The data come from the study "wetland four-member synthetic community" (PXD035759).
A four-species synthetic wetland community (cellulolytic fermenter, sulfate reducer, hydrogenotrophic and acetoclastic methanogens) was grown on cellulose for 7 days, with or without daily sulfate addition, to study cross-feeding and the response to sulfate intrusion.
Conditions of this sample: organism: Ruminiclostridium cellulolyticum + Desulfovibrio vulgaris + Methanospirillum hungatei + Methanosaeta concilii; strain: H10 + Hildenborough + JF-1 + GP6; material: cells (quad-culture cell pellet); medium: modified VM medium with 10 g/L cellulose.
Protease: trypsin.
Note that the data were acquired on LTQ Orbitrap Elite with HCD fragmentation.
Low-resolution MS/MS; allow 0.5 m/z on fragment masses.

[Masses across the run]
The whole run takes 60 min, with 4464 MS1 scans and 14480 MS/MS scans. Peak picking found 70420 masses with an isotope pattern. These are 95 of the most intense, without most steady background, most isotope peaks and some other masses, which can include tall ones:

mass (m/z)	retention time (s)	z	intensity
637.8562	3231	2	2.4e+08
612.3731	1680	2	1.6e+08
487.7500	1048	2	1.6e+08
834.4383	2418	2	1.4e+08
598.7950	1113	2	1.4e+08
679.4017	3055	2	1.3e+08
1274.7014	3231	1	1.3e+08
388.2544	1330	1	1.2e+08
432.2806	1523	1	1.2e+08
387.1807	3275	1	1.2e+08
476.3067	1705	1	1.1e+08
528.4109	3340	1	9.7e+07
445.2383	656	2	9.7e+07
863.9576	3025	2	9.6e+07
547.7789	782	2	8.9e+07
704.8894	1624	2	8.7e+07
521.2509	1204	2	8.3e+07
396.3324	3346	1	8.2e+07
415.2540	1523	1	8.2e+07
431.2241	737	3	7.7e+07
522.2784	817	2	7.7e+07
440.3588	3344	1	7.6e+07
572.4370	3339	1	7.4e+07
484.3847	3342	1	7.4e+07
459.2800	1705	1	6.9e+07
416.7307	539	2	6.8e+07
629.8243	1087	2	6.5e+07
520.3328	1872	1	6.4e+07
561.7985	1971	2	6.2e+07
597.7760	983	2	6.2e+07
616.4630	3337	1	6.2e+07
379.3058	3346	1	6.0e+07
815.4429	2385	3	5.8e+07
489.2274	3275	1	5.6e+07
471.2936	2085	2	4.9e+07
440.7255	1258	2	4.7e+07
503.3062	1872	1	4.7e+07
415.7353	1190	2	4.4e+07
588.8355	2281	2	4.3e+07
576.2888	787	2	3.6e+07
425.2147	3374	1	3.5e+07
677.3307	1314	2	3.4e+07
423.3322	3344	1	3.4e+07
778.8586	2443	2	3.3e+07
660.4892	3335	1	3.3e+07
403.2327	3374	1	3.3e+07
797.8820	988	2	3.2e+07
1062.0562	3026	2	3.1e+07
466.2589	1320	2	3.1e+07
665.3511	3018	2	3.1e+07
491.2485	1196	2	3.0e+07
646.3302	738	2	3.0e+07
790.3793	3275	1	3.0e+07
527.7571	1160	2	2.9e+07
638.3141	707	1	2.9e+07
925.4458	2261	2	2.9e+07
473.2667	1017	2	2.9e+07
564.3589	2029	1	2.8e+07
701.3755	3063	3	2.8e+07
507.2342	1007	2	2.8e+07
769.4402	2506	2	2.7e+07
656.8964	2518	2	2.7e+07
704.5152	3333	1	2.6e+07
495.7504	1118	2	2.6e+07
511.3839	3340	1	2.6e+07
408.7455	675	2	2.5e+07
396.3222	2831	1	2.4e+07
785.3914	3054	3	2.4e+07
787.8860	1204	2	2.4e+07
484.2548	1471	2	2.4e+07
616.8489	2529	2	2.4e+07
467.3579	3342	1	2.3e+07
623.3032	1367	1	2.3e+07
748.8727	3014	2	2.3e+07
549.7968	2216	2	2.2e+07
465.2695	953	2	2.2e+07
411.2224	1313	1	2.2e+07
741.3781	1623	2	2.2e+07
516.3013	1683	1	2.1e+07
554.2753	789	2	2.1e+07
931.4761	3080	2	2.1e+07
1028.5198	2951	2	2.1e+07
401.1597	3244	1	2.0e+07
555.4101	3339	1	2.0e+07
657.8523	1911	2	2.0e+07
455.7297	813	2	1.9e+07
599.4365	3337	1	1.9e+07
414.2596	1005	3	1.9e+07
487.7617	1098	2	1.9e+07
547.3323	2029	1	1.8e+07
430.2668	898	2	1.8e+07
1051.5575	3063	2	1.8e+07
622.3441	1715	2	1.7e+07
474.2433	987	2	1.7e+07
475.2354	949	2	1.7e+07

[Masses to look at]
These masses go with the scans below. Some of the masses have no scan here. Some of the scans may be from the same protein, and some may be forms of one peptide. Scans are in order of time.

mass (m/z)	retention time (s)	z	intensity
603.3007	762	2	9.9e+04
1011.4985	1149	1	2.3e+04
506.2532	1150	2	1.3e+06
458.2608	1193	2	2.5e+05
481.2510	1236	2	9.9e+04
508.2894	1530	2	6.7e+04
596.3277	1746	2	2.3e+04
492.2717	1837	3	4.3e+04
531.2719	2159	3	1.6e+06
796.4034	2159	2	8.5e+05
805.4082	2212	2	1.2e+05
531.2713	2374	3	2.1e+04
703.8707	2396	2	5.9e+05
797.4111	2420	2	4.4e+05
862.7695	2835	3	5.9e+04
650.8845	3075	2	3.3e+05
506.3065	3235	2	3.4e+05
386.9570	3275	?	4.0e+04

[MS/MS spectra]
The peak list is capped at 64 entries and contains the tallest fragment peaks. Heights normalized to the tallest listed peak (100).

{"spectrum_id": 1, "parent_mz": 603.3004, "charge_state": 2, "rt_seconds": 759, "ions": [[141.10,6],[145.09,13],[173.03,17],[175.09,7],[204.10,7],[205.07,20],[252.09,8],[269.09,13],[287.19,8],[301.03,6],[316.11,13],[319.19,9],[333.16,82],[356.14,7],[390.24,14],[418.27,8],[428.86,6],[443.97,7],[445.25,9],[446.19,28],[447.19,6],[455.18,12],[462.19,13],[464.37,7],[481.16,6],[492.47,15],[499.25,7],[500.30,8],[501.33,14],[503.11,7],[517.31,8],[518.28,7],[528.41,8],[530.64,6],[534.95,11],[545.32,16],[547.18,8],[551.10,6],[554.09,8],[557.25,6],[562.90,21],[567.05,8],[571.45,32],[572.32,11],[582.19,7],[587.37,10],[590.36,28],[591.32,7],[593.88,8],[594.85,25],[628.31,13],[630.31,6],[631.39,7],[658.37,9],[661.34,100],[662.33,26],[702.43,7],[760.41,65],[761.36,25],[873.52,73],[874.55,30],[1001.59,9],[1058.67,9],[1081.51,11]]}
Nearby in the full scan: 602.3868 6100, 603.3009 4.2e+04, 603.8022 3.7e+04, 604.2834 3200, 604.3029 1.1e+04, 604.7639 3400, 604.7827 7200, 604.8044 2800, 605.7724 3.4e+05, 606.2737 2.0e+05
Peptide: M[+15.9949]GQLVAQEASR (0.99)
From: UPF0210 protein Ccel_1722 (Ccel_1722, B8I2T0)
Peak identities: 661.34 = y6, 333.16 = y3 or b3, 873.52 = y8, 760.41 = y7, 874.55 = y8 isotope, 446.19 = b4, 590.36 = y5, 662.33 = y6 isotope, 761.36 = y7 isotope, 205.07 = b2, 545.32 = b5, 492.47 = y9-H2O++, 501.33 = y9++, 462.19 = y4, 316.11 = b3-NH3, 1058.67 = y10, 445.25 = y4-NH3, 1001.59 = y9, 418.27 = a4, 517.31 = a5, 528.41 = b5-NH3, 591.32 = y5 isotope, 175.09 = y1, 447.19 = b4 isotope

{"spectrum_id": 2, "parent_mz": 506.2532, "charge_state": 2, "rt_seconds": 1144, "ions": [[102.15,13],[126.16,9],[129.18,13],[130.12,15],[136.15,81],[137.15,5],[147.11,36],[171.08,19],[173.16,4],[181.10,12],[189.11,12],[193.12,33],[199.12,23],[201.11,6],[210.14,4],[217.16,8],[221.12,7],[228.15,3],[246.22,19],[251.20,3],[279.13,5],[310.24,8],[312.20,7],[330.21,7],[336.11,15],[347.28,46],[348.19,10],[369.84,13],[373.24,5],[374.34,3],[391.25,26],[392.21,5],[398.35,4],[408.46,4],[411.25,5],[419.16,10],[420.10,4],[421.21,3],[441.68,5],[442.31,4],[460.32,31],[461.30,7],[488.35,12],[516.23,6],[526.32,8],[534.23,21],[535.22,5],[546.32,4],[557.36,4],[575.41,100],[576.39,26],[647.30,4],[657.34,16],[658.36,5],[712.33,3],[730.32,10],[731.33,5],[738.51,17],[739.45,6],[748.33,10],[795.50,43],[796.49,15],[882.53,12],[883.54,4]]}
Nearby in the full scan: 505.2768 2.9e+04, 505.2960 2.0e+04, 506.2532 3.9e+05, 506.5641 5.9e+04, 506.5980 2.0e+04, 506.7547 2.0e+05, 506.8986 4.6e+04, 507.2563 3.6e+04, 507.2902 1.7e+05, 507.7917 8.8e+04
Peptide: ESGYDITVK (0.99)
From: Phage protein D (Ccel_1508, B8I234)
Peak identities: 575.41 = y5, 136.15 = immonium Y, 347.28 = y3, 795.50 = y7, 147.11 = y1, 460.32 = y4, 576.39 = y5 isotope, 199.12 = b2-H2O, 534.23 = b5-H2O, 246.22 = y2, 738.51 = y6, 796.49 = y7 isotope, 130.12 = y1-NH3, 129.18 = y1-H2O, 102.15 = a1, 369.84 = y6++, 189.11 = a2, 882.53 = y8, 748.33 = b7-H2O, 419.16 = b4-H2O, 217.16 = b2, 461.30 = y4 isotope, 330.21 = y3-NH3, 739.45 = y6 isotope, 535.22 = b5-H2O isotope, 442.31 = y4-H2O, 647.30 = b6-H2O, 883.54 = y8 isotope, 557.36 = y5-H2O, 398.35 = y7++, 228.15 = y2-H2O

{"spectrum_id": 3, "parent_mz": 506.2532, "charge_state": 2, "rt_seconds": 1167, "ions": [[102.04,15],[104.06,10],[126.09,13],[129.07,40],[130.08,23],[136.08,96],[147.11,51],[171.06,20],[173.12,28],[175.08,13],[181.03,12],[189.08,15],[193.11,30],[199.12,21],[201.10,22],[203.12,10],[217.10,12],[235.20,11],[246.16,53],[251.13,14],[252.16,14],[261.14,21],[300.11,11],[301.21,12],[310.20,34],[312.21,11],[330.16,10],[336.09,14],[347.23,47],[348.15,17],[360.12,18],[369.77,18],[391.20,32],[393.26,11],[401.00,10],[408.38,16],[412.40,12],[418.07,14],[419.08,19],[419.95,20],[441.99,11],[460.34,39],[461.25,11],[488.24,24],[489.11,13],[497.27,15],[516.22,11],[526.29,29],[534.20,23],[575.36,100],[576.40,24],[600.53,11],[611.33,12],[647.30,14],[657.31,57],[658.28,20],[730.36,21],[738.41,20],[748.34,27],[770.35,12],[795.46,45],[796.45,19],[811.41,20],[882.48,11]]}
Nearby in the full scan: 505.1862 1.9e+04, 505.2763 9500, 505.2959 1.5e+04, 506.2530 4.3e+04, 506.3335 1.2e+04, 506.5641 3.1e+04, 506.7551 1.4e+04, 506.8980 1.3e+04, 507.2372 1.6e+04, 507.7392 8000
Same precursor as scan 2 and at about the same time. The peaks in common include that scan's y1, y3, y4, y5, y6, y6++, y7 and y8.
Peptide: ESGYDITVK (0.99)
From: Phage protein D (Ccel_1508, B8I234)
Peak identities: 575.36 = y5, 136.08 = immonium Y, 246.16 = y2 or a3, 147.11 = y1, 347.23 = y3, 795.46 = y7, 129.07 = y1-H2O, 460.34 = y4, 748.34 = b7-H2O, 576.40 = y5 isotope, 534.20 = b5-H2O, 199.12 = b2-H2O, 738.41 = y6, 796.45 = y7 isotope, 419.08 = b4-H2O, 369.77 = y6++, 102.04 = a1, 497.27 = precursor-H2O++, 189.08 = a2, 647.30 = b6-H2O, 217.10 = b2, 882.48 = y8, 461.25 = y4 isotope, 441.99 = y8++, 330.16 = y3-NH3

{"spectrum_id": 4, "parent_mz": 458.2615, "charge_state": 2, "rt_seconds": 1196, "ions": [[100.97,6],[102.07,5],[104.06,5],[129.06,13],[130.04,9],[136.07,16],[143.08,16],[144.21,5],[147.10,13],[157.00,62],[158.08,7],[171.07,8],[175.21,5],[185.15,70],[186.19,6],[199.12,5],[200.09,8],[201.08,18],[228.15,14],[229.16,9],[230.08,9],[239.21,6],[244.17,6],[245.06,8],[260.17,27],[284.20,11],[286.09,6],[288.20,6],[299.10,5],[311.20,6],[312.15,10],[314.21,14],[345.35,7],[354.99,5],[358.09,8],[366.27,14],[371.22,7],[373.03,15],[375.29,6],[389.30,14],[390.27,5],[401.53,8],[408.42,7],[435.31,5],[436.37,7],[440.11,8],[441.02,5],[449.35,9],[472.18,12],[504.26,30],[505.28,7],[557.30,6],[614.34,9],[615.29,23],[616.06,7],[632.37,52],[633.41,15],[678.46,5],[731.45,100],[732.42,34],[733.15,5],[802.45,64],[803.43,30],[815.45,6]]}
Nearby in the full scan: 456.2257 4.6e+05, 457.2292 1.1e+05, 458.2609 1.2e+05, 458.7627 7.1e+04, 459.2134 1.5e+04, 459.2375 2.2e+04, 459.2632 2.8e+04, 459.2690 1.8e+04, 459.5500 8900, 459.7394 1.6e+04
Peptide: LAVQDEIK (0.99)
From: Uncharacterized protein (Ccel_0585, B8I742)
Peak identities: 731.45 = y6, 185.15 = b2, 802.45 = y7, 632.37 = y5, 732.42 = y6 isotope, 504.26 = y4, 803.43 = y7 isotope, 260.17 = y2, 615.29 = y5-NH3, 633.41 = y5 isotope, 366.27 = y6++, 389.30 = y3, 129.06 = y1-H2O, 147.10 = y1, 284.20 = b3, 449.35 = precursor-H2O++, 614.34 = y5-H2O, 371.22 = y3-H2O, 505.28 = y4 isotope, 390.27 = y3 isotope

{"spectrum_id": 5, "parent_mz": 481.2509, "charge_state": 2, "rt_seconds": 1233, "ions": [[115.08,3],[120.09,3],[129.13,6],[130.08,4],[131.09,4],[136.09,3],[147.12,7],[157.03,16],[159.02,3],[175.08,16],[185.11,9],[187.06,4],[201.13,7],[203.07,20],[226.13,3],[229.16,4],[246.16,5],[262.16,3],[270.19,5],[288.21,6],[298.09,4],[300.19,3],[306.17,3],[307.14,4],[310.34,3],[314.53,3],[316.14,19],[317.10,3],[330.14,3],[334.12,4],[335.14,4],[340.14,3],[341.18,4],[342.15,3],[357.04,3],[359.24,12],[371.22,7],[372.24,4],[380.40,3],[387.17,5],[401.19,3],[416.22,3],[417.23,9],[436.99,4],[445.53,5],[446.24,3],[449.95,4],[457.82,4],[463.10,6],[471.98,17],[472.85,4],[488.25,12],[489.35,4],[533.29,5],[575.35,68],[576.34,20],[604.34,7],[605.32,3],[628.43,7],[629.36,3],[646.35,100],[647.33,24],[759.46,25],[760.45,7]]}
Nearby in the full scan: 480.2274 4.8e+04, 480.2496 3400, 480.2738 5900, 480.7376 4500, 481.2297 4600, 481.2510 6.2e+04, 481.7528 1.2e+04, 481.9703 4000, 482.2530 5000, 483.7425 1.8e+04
Peptide: SDIASEIAR (0.99)
From: Phage protein D (Ccel_1508, B8I234)
Peak identities: 646.35 = y6, 575.35 = y5, 759.46 = y7, 647.33 = y6 isotope, 576.34 = y5 isotope, 203.07 = b2, 316.14 = b3, 175.08 = y1 or a2, 157.03 = y1-H2O, 488.25 = y4, 359.24 = y3, 185.11 = b2-H2O, 760.45 = y7 isotope, 628.43 = y6-H2O, 387.17 = b4, 246.16 = y2, 489.35 = y4 isotope, 229.16 = y2-NH3, 298.09 = b3-H2O, 446.24 = a5

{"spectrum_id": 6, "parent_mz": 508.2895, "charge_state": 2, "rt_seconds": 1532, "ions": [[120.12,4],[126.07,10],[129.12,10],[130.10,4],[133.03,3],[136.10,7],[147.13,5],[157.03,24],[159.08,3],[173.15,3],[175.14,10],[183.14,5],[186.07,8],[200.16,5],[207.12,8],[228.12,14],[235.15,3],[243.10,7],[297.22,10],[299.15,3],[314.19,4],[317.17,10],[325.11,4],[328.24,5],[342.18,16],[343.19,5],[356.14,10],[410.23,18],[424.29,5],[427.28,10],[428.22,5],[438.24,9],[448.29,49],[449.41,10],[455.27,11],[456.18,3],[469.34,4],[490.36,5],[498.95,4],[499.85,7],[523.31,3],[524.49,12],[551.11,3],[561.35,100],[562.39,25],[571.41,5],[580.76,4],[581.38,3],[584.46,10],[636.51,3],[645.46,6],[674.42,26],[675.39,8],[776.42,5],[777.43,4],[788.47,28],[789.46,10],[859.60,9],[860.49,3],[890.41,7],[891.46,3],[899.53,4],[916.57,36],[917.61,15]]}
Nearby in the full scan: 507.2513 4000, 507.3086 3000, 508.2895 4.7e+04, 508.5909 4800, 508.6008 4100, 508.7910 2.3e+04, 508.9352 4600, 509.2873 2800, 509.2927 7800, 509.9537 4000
Peptide: VGANIIMAAR (0.99)
From: Short-chain dehydrogenase/reductase SDR (Ccel_1214, B8I0J6)
Peak identities: 561.35 = y5, 448.29 = y4, 916.57 = y9, 788.47 = y7, 674.42 = y6, 562.39 = y5 isotope, 157.03 = b2, 342.18 = b4, 917.61 = y9 isotope, 228.12 = b3, 455.27 = b5, 317.17 = y3, 427.28 = a5, 789.46 = y7 isotope, 175.14 = y1, 129.12 = a2, 449.41 = y4 isotope, 438.24 = b5-NH3, 859.60 = y8, 675.39 = y6 isotope, 200.16 = a3, 899.53 = y9-NH3, 314.19 = a4, 325.11 = b4-NH3, 456.18 = b5 isotope, 860.49 = y8 isotope, 299.15 = y3-H2O

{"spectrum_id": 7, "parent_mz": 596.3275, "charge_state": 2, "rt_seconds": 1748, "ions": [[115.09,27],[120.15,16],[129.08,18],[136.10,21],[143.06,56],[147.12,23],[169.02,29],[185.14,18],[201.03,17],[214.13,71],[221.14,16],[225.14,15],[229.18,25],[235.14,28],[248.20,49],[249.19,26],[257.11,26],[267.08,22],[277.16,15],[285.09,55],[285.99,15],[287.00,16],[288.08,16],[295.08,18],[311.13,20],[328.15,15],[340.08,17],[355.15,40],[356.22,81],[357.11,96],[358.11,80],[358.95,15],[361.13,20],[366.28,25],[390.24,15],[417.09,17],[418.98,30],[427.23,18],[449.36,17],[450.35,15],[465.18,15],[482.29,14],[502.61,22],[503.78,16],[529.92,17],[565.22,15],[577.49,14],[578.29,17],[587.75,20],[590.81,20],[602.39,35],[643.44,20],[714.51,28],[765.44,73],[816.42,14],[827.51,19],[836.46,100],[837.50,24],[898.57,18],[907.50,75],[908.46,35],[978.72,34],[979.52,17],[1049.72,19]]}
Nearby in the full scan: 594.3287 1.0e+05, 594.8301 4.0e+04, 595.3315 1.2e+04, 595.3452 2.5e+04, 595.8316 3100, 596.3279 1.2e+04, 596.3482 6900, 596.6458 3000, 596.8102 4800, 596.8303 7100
Peptide: AAAAAAYNSLLR (0.99)
From: Phage protein D (Ccel_1508, B8I234)
Peak identities: 836.46 = y7, 356.22 = b5, 907.50 = y8, 765.44 = y6, 214.13 = b3, 143.06 = b2, 285.09 = b4, 602.39 = y5, 908.46 = y8 isotope, 978.72 = y9, 418.98 = y7++, 115.09 = a2, 257.11 = a4, 837.50 = y7 isotope, 267.08 = b4-H2O, 136.10 = immonium Y, 1049.72 = y10, 427.23 = b6, 979.52 = y9 isotope, 328.15 = a5

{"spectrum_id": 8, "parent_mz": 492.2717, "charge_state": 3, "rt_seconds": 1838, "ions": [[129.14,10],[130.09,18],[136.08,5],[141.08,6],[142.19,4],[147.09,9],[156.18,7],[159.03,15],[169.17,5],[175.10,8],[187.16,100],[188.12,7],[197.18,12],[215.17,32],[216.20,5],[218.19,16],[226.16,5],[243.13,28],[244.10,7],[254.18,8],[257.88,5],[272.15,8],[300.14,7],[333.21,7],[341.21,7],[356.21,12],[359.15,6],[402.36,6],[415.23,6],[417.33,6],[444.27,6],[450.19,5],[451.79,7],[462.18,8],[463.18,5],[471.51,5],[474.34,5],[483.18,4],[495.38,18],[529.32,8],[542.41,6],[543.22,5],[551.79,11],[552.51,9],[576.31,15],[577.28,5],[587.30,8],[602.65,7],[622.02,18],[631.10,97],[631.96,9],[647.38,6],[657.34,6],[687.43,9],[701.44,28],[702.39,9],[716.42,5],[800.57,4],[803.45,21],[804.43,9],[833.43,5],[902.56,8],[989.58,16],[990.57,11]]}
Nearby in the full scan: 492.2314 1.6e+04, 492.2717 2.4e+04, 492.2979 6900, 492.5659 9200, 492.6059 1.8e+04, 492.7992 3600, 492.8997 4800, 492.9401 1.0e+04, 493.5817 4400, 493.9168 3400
Peptide: no peptide assigned

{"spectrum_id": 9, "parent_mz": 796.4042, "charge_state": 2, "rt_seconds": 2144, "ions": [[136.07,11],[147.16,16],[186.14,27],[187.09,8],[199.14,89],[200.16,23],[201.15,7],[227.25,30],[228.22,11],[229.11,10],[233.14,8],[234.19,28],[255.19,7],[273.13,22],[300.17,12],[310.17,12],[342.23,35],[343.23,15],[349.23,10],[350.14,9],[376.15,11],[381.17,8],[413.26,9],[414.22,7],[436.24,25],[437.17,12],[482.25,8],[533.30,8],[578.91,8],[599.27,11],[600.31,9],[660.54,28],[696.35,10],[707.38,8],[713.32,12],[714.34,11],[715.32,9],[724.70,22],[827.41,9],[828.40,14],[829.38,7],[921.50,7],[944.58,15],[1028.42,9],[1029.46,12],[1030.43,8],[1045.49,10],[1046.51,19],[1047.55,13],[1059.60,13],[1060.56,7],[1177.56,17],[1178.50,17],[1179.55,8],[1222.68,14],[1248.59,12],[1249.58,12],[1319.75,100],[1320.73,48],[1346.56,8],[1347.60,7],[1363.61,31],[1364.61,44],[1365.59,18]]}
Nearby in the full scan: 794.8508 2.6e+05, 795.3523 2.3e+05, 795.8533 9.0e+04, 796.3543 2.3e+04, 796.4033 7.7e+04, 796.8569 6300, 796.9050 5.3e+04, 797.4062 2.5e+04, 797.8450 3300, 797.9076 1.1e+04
Peptide: SGKPYDFTTLTAYK (0.99)
From: Uncharacterized protein (Ccel_1567, B8I2C6)
Peak identities: 1319.75 = y11, 1320.73 = y11 isotope, 342.23 = a4, 660.54 = y11++, 724.70 = y12++, 273.13 = b3, 147.16 = y1, 944.58 = y8, 1222.68 = y10, 1059.60 = y9, 310.17 = y2, 136.07 = immonium Y, 696.35 = y6, 482.25 = y4, 381.17 = y3, 533.30 = b5, 1060.56 = y9 isotope, 255.19 = b3-H2O

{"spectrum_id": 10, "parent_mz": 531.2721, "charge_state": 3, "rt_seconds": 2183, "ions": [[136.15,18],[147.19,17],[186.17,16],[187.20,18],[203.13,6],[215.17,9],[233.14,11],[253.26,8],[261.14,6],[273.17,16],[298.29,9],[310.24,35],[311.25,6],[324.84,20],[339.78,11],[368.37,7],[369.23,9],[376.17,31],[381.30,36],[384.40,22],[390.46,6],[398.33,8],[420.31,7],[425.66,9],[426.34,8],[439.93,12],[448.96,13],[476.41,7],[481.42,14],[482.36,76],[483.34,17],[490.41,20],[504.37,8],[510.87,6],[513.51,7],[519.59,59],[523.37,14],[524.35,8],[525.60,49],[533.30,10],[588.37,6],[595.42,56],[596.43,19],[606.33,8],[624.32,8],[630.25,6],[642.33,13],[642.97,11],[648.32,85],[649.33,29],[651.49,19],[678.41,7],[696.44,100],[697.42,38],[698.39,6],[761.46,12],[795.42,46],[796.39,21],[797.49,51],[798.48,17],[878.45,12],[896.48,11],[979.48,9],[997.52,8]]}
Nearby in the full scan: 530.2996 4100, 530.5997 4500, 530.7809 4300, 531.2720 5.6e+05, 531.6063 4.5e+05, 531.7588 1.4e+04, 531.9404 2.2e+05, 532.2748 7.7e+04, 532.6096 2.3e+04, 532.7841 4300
The same neutral mass as scan 9, in a different charge state. Shared peaks include scan 9's b3, b5, y1, y2, y3, y4 and y6.
Peptide: SGKPYDFTTLTAYK (0.99)
From: Uncharacterized protein (Ccel_1567, B8I2C6)
Peak identities: 696.44 = y6, 648.32 = b6, 482.36 = y4, 595.42 = y5, 797.49 = y7, 525.60 = precursor-H2O+++, 795.42 = b7, 697.42 = y6 isotope, 381.30 = y3, 310.24 = y2, 649.33 = b6 isotope, 796.39 = b7 isotope, 490.41 = b9-H2O++, 324.84 = b6++, 596.43 = y5 isotope, 651.49 = y11-H2O++, 136.15 = immonium Y, 798.48 = y7 isotope, 147.19 = y1, 483.34 = y4 isotope, 273.17 = b3, 448.96 = b8++, 439.93 = b8-H2O++, 878.45 = b8-H2O, 896.48 = b8, 533.30 = b5, 979.48 = b9-H2O, 298.29 = y5++, 606.33 = b11++, 997.52 = b9, 398.33 = b7++, 678.41 = y6-H2O, 630.25 = b6-H2O, 390.46 = y7-H2O++

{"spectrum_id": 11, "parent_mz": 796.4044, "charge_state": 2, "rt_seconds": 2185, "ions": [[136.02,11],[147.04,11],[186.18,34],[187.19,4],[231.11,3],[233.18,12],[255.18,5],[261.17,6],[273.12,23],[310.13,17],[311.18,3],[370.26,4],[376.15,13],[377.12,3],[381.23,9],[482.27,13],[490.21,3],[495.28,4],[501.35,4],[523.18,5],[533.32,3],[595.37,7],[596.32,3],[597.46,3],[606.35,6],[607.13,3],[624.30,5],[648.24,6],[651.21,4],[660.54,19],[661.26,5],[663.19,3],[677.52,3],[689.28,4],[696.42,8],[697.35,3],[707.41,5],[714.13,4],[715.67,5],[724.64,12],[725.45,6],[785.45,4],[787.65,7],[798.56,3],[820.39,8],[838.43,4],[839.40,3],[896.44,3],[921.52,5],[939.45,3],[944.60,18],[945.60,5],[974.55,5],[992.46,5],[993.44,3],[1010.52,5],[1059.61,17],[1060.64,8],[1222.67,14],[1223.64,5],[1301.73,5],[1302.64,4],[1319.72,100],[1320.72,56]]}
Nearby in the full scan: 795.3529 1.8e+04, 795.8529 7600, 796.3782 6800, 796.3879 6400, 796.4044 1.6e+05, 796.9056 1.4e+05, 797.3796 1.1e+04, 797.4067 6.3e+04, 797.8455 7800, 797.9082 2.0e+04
Same neutral mass as scan 10, in a different charge state and at about the same time. The peaks in common include scan 10's b6, b8, y1, y2, y3, y4, y5 and y6.
Peptide: SGKPYDFTTLTAYK (0.99)
From: Uncharacterized protein (Ccel_1567, B8I2C6)
Peak identities: 1319.72 = y11, 1320.72 = y11 isotope, 273.12 = b3, 660.54 = y11++, 944.60 = y8, 1059.61 = y9, 310.13 = y2, 1222.67 = y10, 482.27 = y4, 724.64 = y12++, 136.02 = immonium Y, 147.04 = y1, 381.23 = y3, 1060.64 = y9 isotope, 696.42 = y6, 595.37 = y5, 648.24 = b6, 1301.73 = y11-H2O, 1223.64 = y10 isotope, 255.18 = b3-H2O, 945.60 = y8 isotope, 370.26 = b4, 697.35 = y6 isotope, 596.32 = y5 isotope, 533.32 = b5, 896.44 = b8

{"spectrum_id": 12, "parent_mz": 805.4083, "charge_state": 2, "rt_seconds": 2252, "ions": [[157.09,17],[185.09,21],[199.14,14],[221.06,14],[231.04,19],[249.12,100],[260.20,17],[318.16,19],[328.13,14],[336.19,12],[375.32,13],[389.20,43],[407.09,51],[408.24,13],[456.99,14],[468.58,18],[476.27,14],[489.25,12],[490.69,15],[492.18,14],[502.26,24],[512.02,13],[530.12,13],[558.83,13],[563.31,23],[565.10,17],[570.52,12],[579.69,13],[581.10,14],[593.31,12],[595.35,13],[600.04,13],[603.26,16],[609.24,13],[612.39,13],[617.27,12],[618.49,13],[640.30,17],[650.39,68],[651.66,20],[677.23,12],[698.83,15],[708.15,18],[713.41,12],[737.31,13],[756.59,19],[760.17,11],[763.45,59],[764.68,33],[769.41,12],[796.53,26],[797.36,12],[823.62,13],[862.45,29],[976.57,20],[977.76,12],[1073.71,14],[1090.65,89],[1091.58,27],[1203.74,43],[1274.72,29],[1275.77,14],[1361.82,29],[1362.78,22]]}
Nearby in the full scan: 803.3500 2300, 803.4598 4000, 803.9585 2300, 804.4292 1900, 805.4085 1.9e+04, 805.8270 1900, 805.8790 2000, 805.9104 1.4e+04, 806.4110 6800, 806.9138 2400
Peptide: M[+15.9949]TSAINNVLSSTDIK (0.99)
From: GerMN domain-containing protein (Ccel_2460, B8I624)
Peak identities: 249.12 = b2, 1090.65 = y10, 650.39 = y6, 763.45 = y7, 407.09 = b4, 1203.74 = y11, 389.20 = b4-H2O, 1274.72 = y12, 1361.82 = y13, 862.45 = y8, 1091.58 = y10 isotope, 796.53 = precursor-H2O++, 502.26 = b5-H2O, 563.31 = y5, 1362.78 = y13 isotope, 976.57 = y9, 318.16 = b3-H2O, 231.04 = b2-H2O, 260.20 = y2, 476.27 = y4, 492.18 = a5, 221.06 = a2, 1275.77 = y12 isotope, 375.32 = y3, 408.24 = b4 isotope, 617.27 = b6-NH3, 336.19 = b3, 977.76 = y9 isotope

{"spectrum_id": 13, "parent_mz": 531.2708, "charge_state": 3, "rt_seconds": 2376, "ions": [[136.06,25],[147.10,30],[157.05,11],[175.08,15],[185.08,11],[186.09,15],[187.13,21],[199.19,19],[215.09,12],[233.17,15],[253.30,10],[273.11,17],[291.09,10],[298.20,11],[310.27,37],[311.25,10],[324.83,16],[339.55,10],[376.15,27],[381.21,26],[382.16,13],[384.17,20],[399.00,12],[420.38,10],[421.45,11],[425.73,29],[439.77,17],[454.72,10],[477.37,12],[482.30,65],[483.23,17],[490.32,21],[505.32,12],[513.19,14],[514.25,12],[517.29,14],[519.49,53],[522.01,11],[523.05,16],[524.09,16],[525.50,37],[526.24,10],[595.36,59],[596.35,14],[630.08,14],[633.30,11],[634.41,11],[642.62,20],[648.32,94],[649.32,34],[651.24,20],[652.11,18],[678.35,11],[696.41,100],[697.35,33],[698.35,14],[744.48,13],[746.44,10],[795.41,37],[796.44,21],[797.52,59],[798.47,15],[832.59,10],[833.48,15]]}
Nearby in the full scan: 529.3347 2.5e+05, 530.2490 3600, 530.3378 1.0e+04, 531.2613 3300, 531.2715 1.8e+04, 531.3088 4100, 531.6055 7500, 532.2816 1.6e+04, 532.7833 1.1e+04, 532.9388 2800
The same neutral mass as scan 9, in a different charge state, but 4 min later. Shared peaks include scan 9's b3, y1, y2, y3, y4 and y6.
Peptide: SGKPYDFTTLTAYK (0.99)
From: Uncharacterized protein (Ccel_1567, B8I2C6)
Peak identities: 696.41 = y6, 648.32 = b6, 482.30 = y4, 797.52 = y7, 595.36 = y5, 525.50 = precursor-H2O+++, 795.41 = b7, 310.27 = y2, 649.32 = b6 isotope, 697.35 = y6 isotope, 147.10 = y1, 381.21 = y3, 136.06 = immonium Y, 796.44 = b7 isotope, 483.23 = y4 isotope, 273.11 = b3, 324.83 = b6++, 798.47 = y7 isotope, 596.35 = y5 isotope, 505.32 = a5, 298.20 = y5++

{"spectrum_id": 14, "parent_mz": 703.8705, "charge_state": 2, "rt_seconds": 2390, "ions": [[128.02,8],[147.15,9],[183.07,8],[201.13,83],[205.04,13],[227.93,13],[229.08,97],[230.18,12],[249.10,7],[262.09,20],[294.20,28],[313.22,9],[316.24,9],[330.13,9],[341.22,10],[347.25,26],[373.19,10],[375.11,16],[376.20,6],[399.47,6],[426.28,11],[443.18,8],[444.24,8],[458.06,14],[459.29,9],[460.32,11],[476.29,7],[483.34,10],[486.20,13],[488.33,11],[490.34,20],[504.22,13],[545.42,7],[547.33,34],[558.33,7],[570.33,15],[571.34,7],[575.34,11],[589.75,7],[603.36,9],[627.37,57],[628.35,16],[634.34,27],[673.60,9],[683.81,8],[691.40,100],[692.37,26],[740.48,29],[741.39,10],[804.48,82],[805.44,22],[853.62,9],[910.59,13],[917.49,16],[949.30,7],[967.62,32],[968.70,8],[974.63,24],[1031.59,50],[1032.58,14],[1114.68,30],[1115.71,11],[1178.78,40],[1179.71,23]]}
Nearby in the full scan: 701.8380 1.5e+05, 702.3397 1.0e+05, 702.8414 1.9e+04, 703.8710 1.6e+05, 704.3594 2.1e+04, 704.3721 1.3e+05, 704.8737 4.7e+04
Peptide: VEFGGLLGSGPVM[+15.9949]K (0.99)
From: UPF0210 protein Ccel_1722 (Ccel_1722, B8I2T0)
Peak identities: 691.40 = y7, 229.08 = b2, 201.13 = a2, 804.48 = y8, 1031.59 = y11, 1178.78 = y12, 547.33 = y5, 294.20 = y2, 634.34 = y6, 692.37 = y7 isotope, 974.63 = y10, 1179.71 = y12 isotope, 805.44 = y8 isotope, 490.34 = y4 or b5, 917.49 = b10 or y9, 1032.58 = y11 isotope, 575.34 = a6, 603.36 = b6, 147.15 = y1, 589.75 = y12++

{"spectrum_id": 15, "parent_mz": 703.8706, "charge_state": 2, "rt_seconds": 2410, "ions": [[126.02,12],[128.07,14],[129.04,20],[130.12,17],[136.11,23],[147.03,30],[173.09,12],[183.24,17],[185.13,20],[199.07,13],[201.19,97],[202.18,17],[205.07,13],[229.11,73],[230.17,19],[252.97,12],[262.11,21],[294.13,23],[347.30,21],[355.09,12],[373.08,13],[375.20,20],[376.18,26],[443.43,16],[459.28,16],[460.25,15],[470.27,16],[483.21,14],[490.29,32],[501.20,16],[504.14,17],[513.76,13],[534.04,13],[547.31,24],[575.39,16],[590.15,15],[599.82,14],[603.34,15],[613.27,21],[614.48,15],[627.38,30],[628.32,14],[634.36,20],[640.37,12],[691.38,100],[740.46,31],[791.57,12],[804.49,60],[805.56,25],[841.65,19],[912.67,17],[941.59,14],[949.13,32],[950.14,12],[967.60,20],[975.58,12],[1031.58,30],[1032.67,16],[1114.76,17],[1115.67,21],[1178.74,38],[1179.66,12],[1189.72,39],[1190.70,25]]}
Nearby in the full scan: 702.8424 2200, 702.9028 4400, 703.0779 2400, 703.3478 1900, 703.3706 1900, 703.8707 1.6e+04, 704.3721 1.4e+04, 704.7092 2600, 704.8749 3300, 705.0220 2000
The same precursor as scan 14 and at about the same time. The peaks in common include that scan's y1, y2, y5, y6, y7, y8, y11 and y12.
Peptide: VEFGGLLGSGPVM[+15.9949]K (0.99)
From: UPF0210 protein Ccel_1722 (Ccel_1722, B8I2T0)
Peak identities: 691.38 = y7, 201.19 = a2, 229.11 = b2, 804.49 = y8, 1178.74 = y12, 490.29 = y4 or b5, 1031.58 = y11, 147.03 = y1, 376.18 = b3, 805.56 = y8 isotope, 547.31 = y5, 294.13 = y2, 375.20 = y3-H2O, 129.04 = y1-H2O, 634.36 = y6, 575.39 = a6, 459.28 = y9++, 1032.67 = y11 isotope, 603.34 = b6, 1179.66 = y12 isotope

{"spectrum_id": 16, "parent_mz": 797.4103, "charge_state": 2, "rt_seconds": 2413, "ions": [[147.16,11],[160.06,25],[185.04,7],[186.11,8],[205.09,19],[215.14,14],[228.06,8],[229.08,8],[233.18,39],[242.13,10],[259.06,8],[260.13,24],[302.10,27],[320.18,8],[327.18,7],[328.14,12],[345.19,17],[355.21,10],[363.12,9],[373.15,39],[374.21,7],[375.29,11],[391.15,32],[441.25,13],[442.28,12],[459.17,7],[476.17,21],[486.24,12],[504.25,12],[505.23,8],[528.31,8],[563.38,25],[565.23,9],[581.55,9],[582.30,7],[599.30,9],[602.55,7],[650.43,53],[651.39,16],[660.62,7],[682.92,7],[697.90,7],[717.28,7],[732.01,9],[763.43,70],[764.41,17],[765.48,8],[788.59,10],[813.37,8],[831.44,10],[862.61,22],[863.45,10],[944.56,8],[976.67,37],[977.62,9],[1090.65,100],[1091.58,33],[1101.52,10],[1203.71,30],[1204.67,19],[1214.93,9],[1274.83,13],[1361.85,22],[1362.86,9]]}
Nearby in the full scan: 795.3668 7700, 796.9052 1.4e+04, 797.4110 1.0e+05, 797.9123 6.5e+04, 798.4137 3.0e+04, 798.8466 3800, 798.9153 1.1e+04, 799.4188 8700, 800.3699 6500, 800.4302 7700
Relative to scan 12, the neutral mass is about 16.00 Da lighter. Shared peaks include that scan's y6, y7, y8, y9, y10, y11, y12 and y13. Shifted by that mass: scan 12's b2 to 233.18, b3 to 320.18, b4 to 391.15.
Peptide: MTSAINNVLSSTDIK (0.99)
From: GerMN domain-containing protein (Ccel_2460, B8I624)
Peak identities: 1090.65 = y10, 763.43 = y7, 650.43 = y6, 373.15 = b4-H2O, 233.18 = b2, 976.67 = y9, 1091.58 = y10 isotope, 391.15 = b4, 1203.71 = y11, 302.10 = b3-H2O, 563.38 = y5, 260.13 = y2, 862.61 = y8, 1361.85 = y13, 476.17 = y4 or a5, 205.09 = a2, 1204.67 = y11 isotope, 764.41 = y7 isotope, 651.39 = y6 isotope, 215.14 = b2-H2O, 1274.83 = y12, 504.25 = b5, 486.24 = b5-H2O, 147.16 = y1, 375.29 = y3, 863.45 = y8 isotope, 242.13 = y2-H2O, 831.44 = b8, 1101.52 = b11-NH3, 788.59 = precursor-H2O++, 1362.86 = y13 isotope, 732.01 = y14++, 977.62 = y9 isotope, 363.12 = a4, 813.37 = b8-H2O, 320.18 = b3, 944.56 = b9, 374.21 = b4-H2O isotope, 602.55 = y11++, 459.17 = y4-NH3

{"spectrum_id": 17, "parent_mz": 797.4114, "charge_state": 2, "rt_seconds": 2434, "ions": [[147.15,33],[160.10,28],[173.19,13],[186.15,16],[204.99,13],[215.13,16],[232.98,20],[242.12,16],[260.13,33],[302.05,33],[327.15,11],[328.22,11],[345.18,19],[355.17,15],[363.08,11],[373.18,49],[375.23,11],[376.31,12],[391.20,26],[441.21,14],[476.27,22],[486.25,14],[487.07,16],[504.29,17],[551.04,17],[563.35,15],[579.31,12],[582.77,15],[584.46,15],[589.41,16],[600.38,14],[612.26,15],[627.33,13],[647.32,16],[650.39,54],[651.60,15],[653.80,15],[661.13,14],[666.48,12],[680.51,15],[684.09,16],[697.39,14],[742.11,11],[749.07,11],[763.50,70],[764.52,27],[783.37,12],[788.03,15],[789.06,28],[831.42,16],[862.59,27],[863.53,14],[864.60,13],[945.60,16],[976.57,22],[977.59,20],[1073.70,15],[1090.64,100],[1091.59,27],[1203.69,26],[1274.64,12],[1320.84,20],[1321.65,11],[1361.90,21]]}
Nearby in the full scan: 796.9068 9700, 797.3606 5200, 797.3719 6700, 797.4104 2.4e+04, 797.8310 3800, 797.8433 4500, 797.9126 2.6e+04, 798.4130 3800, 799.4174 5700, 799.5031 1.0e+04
Same precursor as scan 16 and at about the same time. Shared peaks include scan 16's y6, y7, y8, y9, y10, y11, y12 and y13.
Peptide: MTSAINNVLSSTDIK (0.99)
From: GerMN domain-containing protein (Ccel_2460, B8I624)
Peak identities: 1090.64 = y10, 763.50 = y7, 650.39 = y6, 373.18 = b4-H2O, 302.05 = b3-H2O, 260.13 = y2, 147.15 = y1, 764.52 = y7 isotope, 1091.59 = y10 isotope, 862.59 = y8, 1203.69 = y11, 391.20 = b4, 976.57 = y9, 476.27 = y4, 1361.90 = y13, 504.29 = b5, 215.13 = b2-H2O, 831.42 = b8, 563.35 = y5, 600.38 = b6-H2O, 863.53 = y8 isotope, 486.25 = b5-H2O, 1274.64 = y12, 375.23 = y3

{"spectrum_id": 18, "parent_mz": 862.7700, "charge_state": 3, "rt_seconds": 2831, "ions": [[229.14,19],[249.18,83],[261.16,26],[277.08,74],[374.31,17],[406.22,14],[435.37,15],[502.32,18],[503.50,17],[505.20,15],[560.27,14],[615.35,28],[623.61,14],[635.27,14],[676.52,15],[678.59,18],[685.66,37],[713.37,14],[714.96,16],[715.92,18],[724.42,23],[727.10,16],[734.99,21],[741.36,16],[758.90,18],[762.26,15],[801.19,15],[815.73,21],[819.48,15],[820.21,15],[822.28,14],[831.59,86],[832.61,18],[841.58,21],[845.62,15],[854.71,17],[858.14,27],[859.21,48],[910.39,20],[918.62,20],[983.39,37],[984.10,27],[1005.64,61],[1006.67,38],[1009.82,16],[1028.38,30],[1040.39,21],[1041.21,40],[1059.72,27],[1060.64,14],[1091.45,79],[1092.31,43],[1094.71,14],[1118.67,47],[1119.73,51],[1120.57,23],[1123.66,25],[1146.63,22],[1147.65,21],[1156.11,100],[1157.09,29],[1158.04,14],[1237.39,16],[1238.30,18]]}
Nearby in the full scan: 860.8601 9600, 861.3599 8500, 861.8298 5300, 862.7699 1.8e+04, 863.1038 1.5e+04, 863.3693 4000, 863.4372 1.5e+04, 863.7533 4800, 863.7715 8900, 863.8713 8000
Peptide: LYETDM[+15.9949]TSAINNVLSSTDIKINK (0.99)
From: GerMN domain-containing protein (Ccel_2460, B8I624)
Peak identities: 831.59 = y7, 249.18 = a2, 1091.45 = y20++, 277.08 = b2, 1005.64 = y9, 859.21 = y16++, 1118.67 = y10, 1006.67 = y9 isotope, 983.39 = y18++, 685.66 = b12++, 1028.38 = b9, 615.35 = y5, 261.16 = y2, 1040.39 = y19++, 815.73 = y15++, 734.99 = b13++, 918.62 = y8, 832.61 = y7 isotope, 502.32 = y4, 374.31 = y3, 1237.39 = y22++, 741.36 = a6, 676.52 = b12-H2O++, 406.22 = b3, 713.37 = y6-NH3

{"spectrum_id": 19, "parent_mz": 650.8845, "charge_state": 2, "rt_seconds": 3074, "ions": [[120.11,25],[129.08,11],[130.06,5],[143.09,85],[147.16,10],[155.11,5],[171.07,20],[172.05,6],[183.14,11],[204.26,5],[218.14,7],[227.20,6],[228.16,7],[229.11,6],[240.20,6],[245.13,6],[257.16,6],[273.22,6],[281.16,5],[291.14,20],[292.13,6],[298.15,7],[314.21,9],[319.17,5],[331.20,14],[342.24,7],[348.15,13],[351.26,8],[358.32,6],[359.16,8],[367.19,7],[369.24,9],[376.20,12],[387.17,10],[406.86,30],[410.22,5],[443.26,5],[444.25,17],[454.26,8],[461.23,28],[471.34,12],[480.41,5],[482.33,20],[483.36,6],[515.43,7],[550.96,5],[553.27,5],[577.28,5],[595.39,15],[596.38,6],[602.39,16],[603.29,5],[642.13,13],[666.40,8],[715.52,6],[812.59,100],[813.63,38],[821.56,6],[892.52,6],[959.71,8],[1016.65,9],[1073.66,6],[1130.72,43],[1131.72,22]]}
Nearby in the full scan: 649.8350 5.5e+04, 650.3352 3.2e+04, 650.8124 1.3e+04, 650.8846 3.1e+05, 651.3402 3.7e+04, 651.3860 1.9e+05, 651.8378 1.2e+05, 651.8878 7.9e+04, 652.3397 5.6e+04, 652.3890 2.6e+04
Peptide: GIGGGFPLSALLAK (0.99)
From: Aminotransferase class-III (Ccel_1612, B8I2H1)
Peak identities: 812.59 = y8, 143.09 = a2, 1130.72 = y12, 813.63 = y8 isotope, 406.86 = y8++, 461.23 = a6, 120.11 = immonium F, 1131.72 = y12 isotope, 171.07 = b2, 444.25 = y4, 602.39 = y6, 331.20 = y3, 642.13 = precursor-H2O++, 471.34 = b6-H2O or y9-H2O++, 129.08 = y1-H2O, 147.16 = y1, 314.21 = a5 or y3-NH3, 1016.65 = y10, 959.71 = y9, 228.16 = b3, 515.43 = y5, 218.14 = y2, 342.24 = b5, 1073.66 = y11, 358.32 = y7++, 715.52 = y7, 257.16 = a4, 480.41 = y9++, 603.29 = y6 isotope

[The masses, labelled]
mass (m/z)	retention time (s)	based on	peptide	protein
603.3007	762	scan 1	M[+15.9949]GQLVAQEASR	Ccel_1722
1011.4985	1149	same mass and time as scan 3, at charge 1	ESGYDITVK	Phage protein D (B8I234)
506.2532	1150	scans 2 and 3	ESGYDITVK	Phage protein D (B8I234)
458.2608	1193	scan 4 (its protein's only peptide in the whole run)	LAVQDEIK	Uncharacterized protein (B8I742) (rests on one peptide)
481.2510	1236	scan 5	SDIASEIAR	Phage protein D (B8I234)
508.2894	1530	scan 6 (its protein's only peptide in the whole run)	VGANIIMAAR	Short-chain dehydrogenase/reductase SDR (B8I0J6) (rests on one peptide)
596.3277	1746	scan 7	AAAAAAYNSLLR	Phage protein D (B8I234)
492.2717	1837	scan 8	not assigned	-
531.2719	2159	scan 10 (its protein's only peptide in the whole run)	SGKPYDFTTLTAYK	Uncharacterized protein (B8I2C6) (rests on one peptide)
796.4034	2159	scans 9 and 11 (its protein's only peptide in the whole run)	SGKPYDFTTLTAYK	Uncharacterized protein (B8I2C6) (rests on one peptide)
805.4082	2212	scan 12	M[+15.9949]TSAINNVLSSTDIK	GerMN domain-containing protein (B8I624)
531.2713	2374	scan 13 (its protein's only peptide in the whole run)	SGKPYDFTTLTAYK	Uncharacterized protein (B8I2C6) (rests on one peptide)
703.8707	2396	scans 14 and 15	VEFGGLLGSGPVM[+15.9949]K	Ccel_1722
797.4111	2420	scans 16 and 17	MTSAINNVLSSTDIK	GerMN domain-containing protein (B8I624)
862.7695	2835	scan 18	LYETDM[+15.9949]TSAINNVLSSTDIKINK	GerMN domain-containing protein (B8I624)
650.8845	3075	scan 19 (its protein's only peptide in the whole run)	GIGGGFPLSALLAK	Aminotransferase class-III (B8I2H1) (rests on one peptide)
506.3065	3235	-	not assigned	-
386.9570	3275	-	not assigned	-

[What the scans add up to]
- Scans 1, 14 and 15: 2 peptides of UPF0210 protein Ccel_1722 (Ccel_1722, B8I2T0). These scans cover residues 253-263 and 414-427 of its 452 residues.
- Scans 2, 3, 5 and 7: 3 peptides of Phage protein D (Ccel_1508, B8I234). These scans cover residues 125-133, 248-256 and 278-289 of its 348 residues.
- Scans 12, 16, 17 and 18: 2 peptides of GerMN domain-containing protein (Ccel_2460, B8I624). These scans cover residues 101-123 of its 215 residues.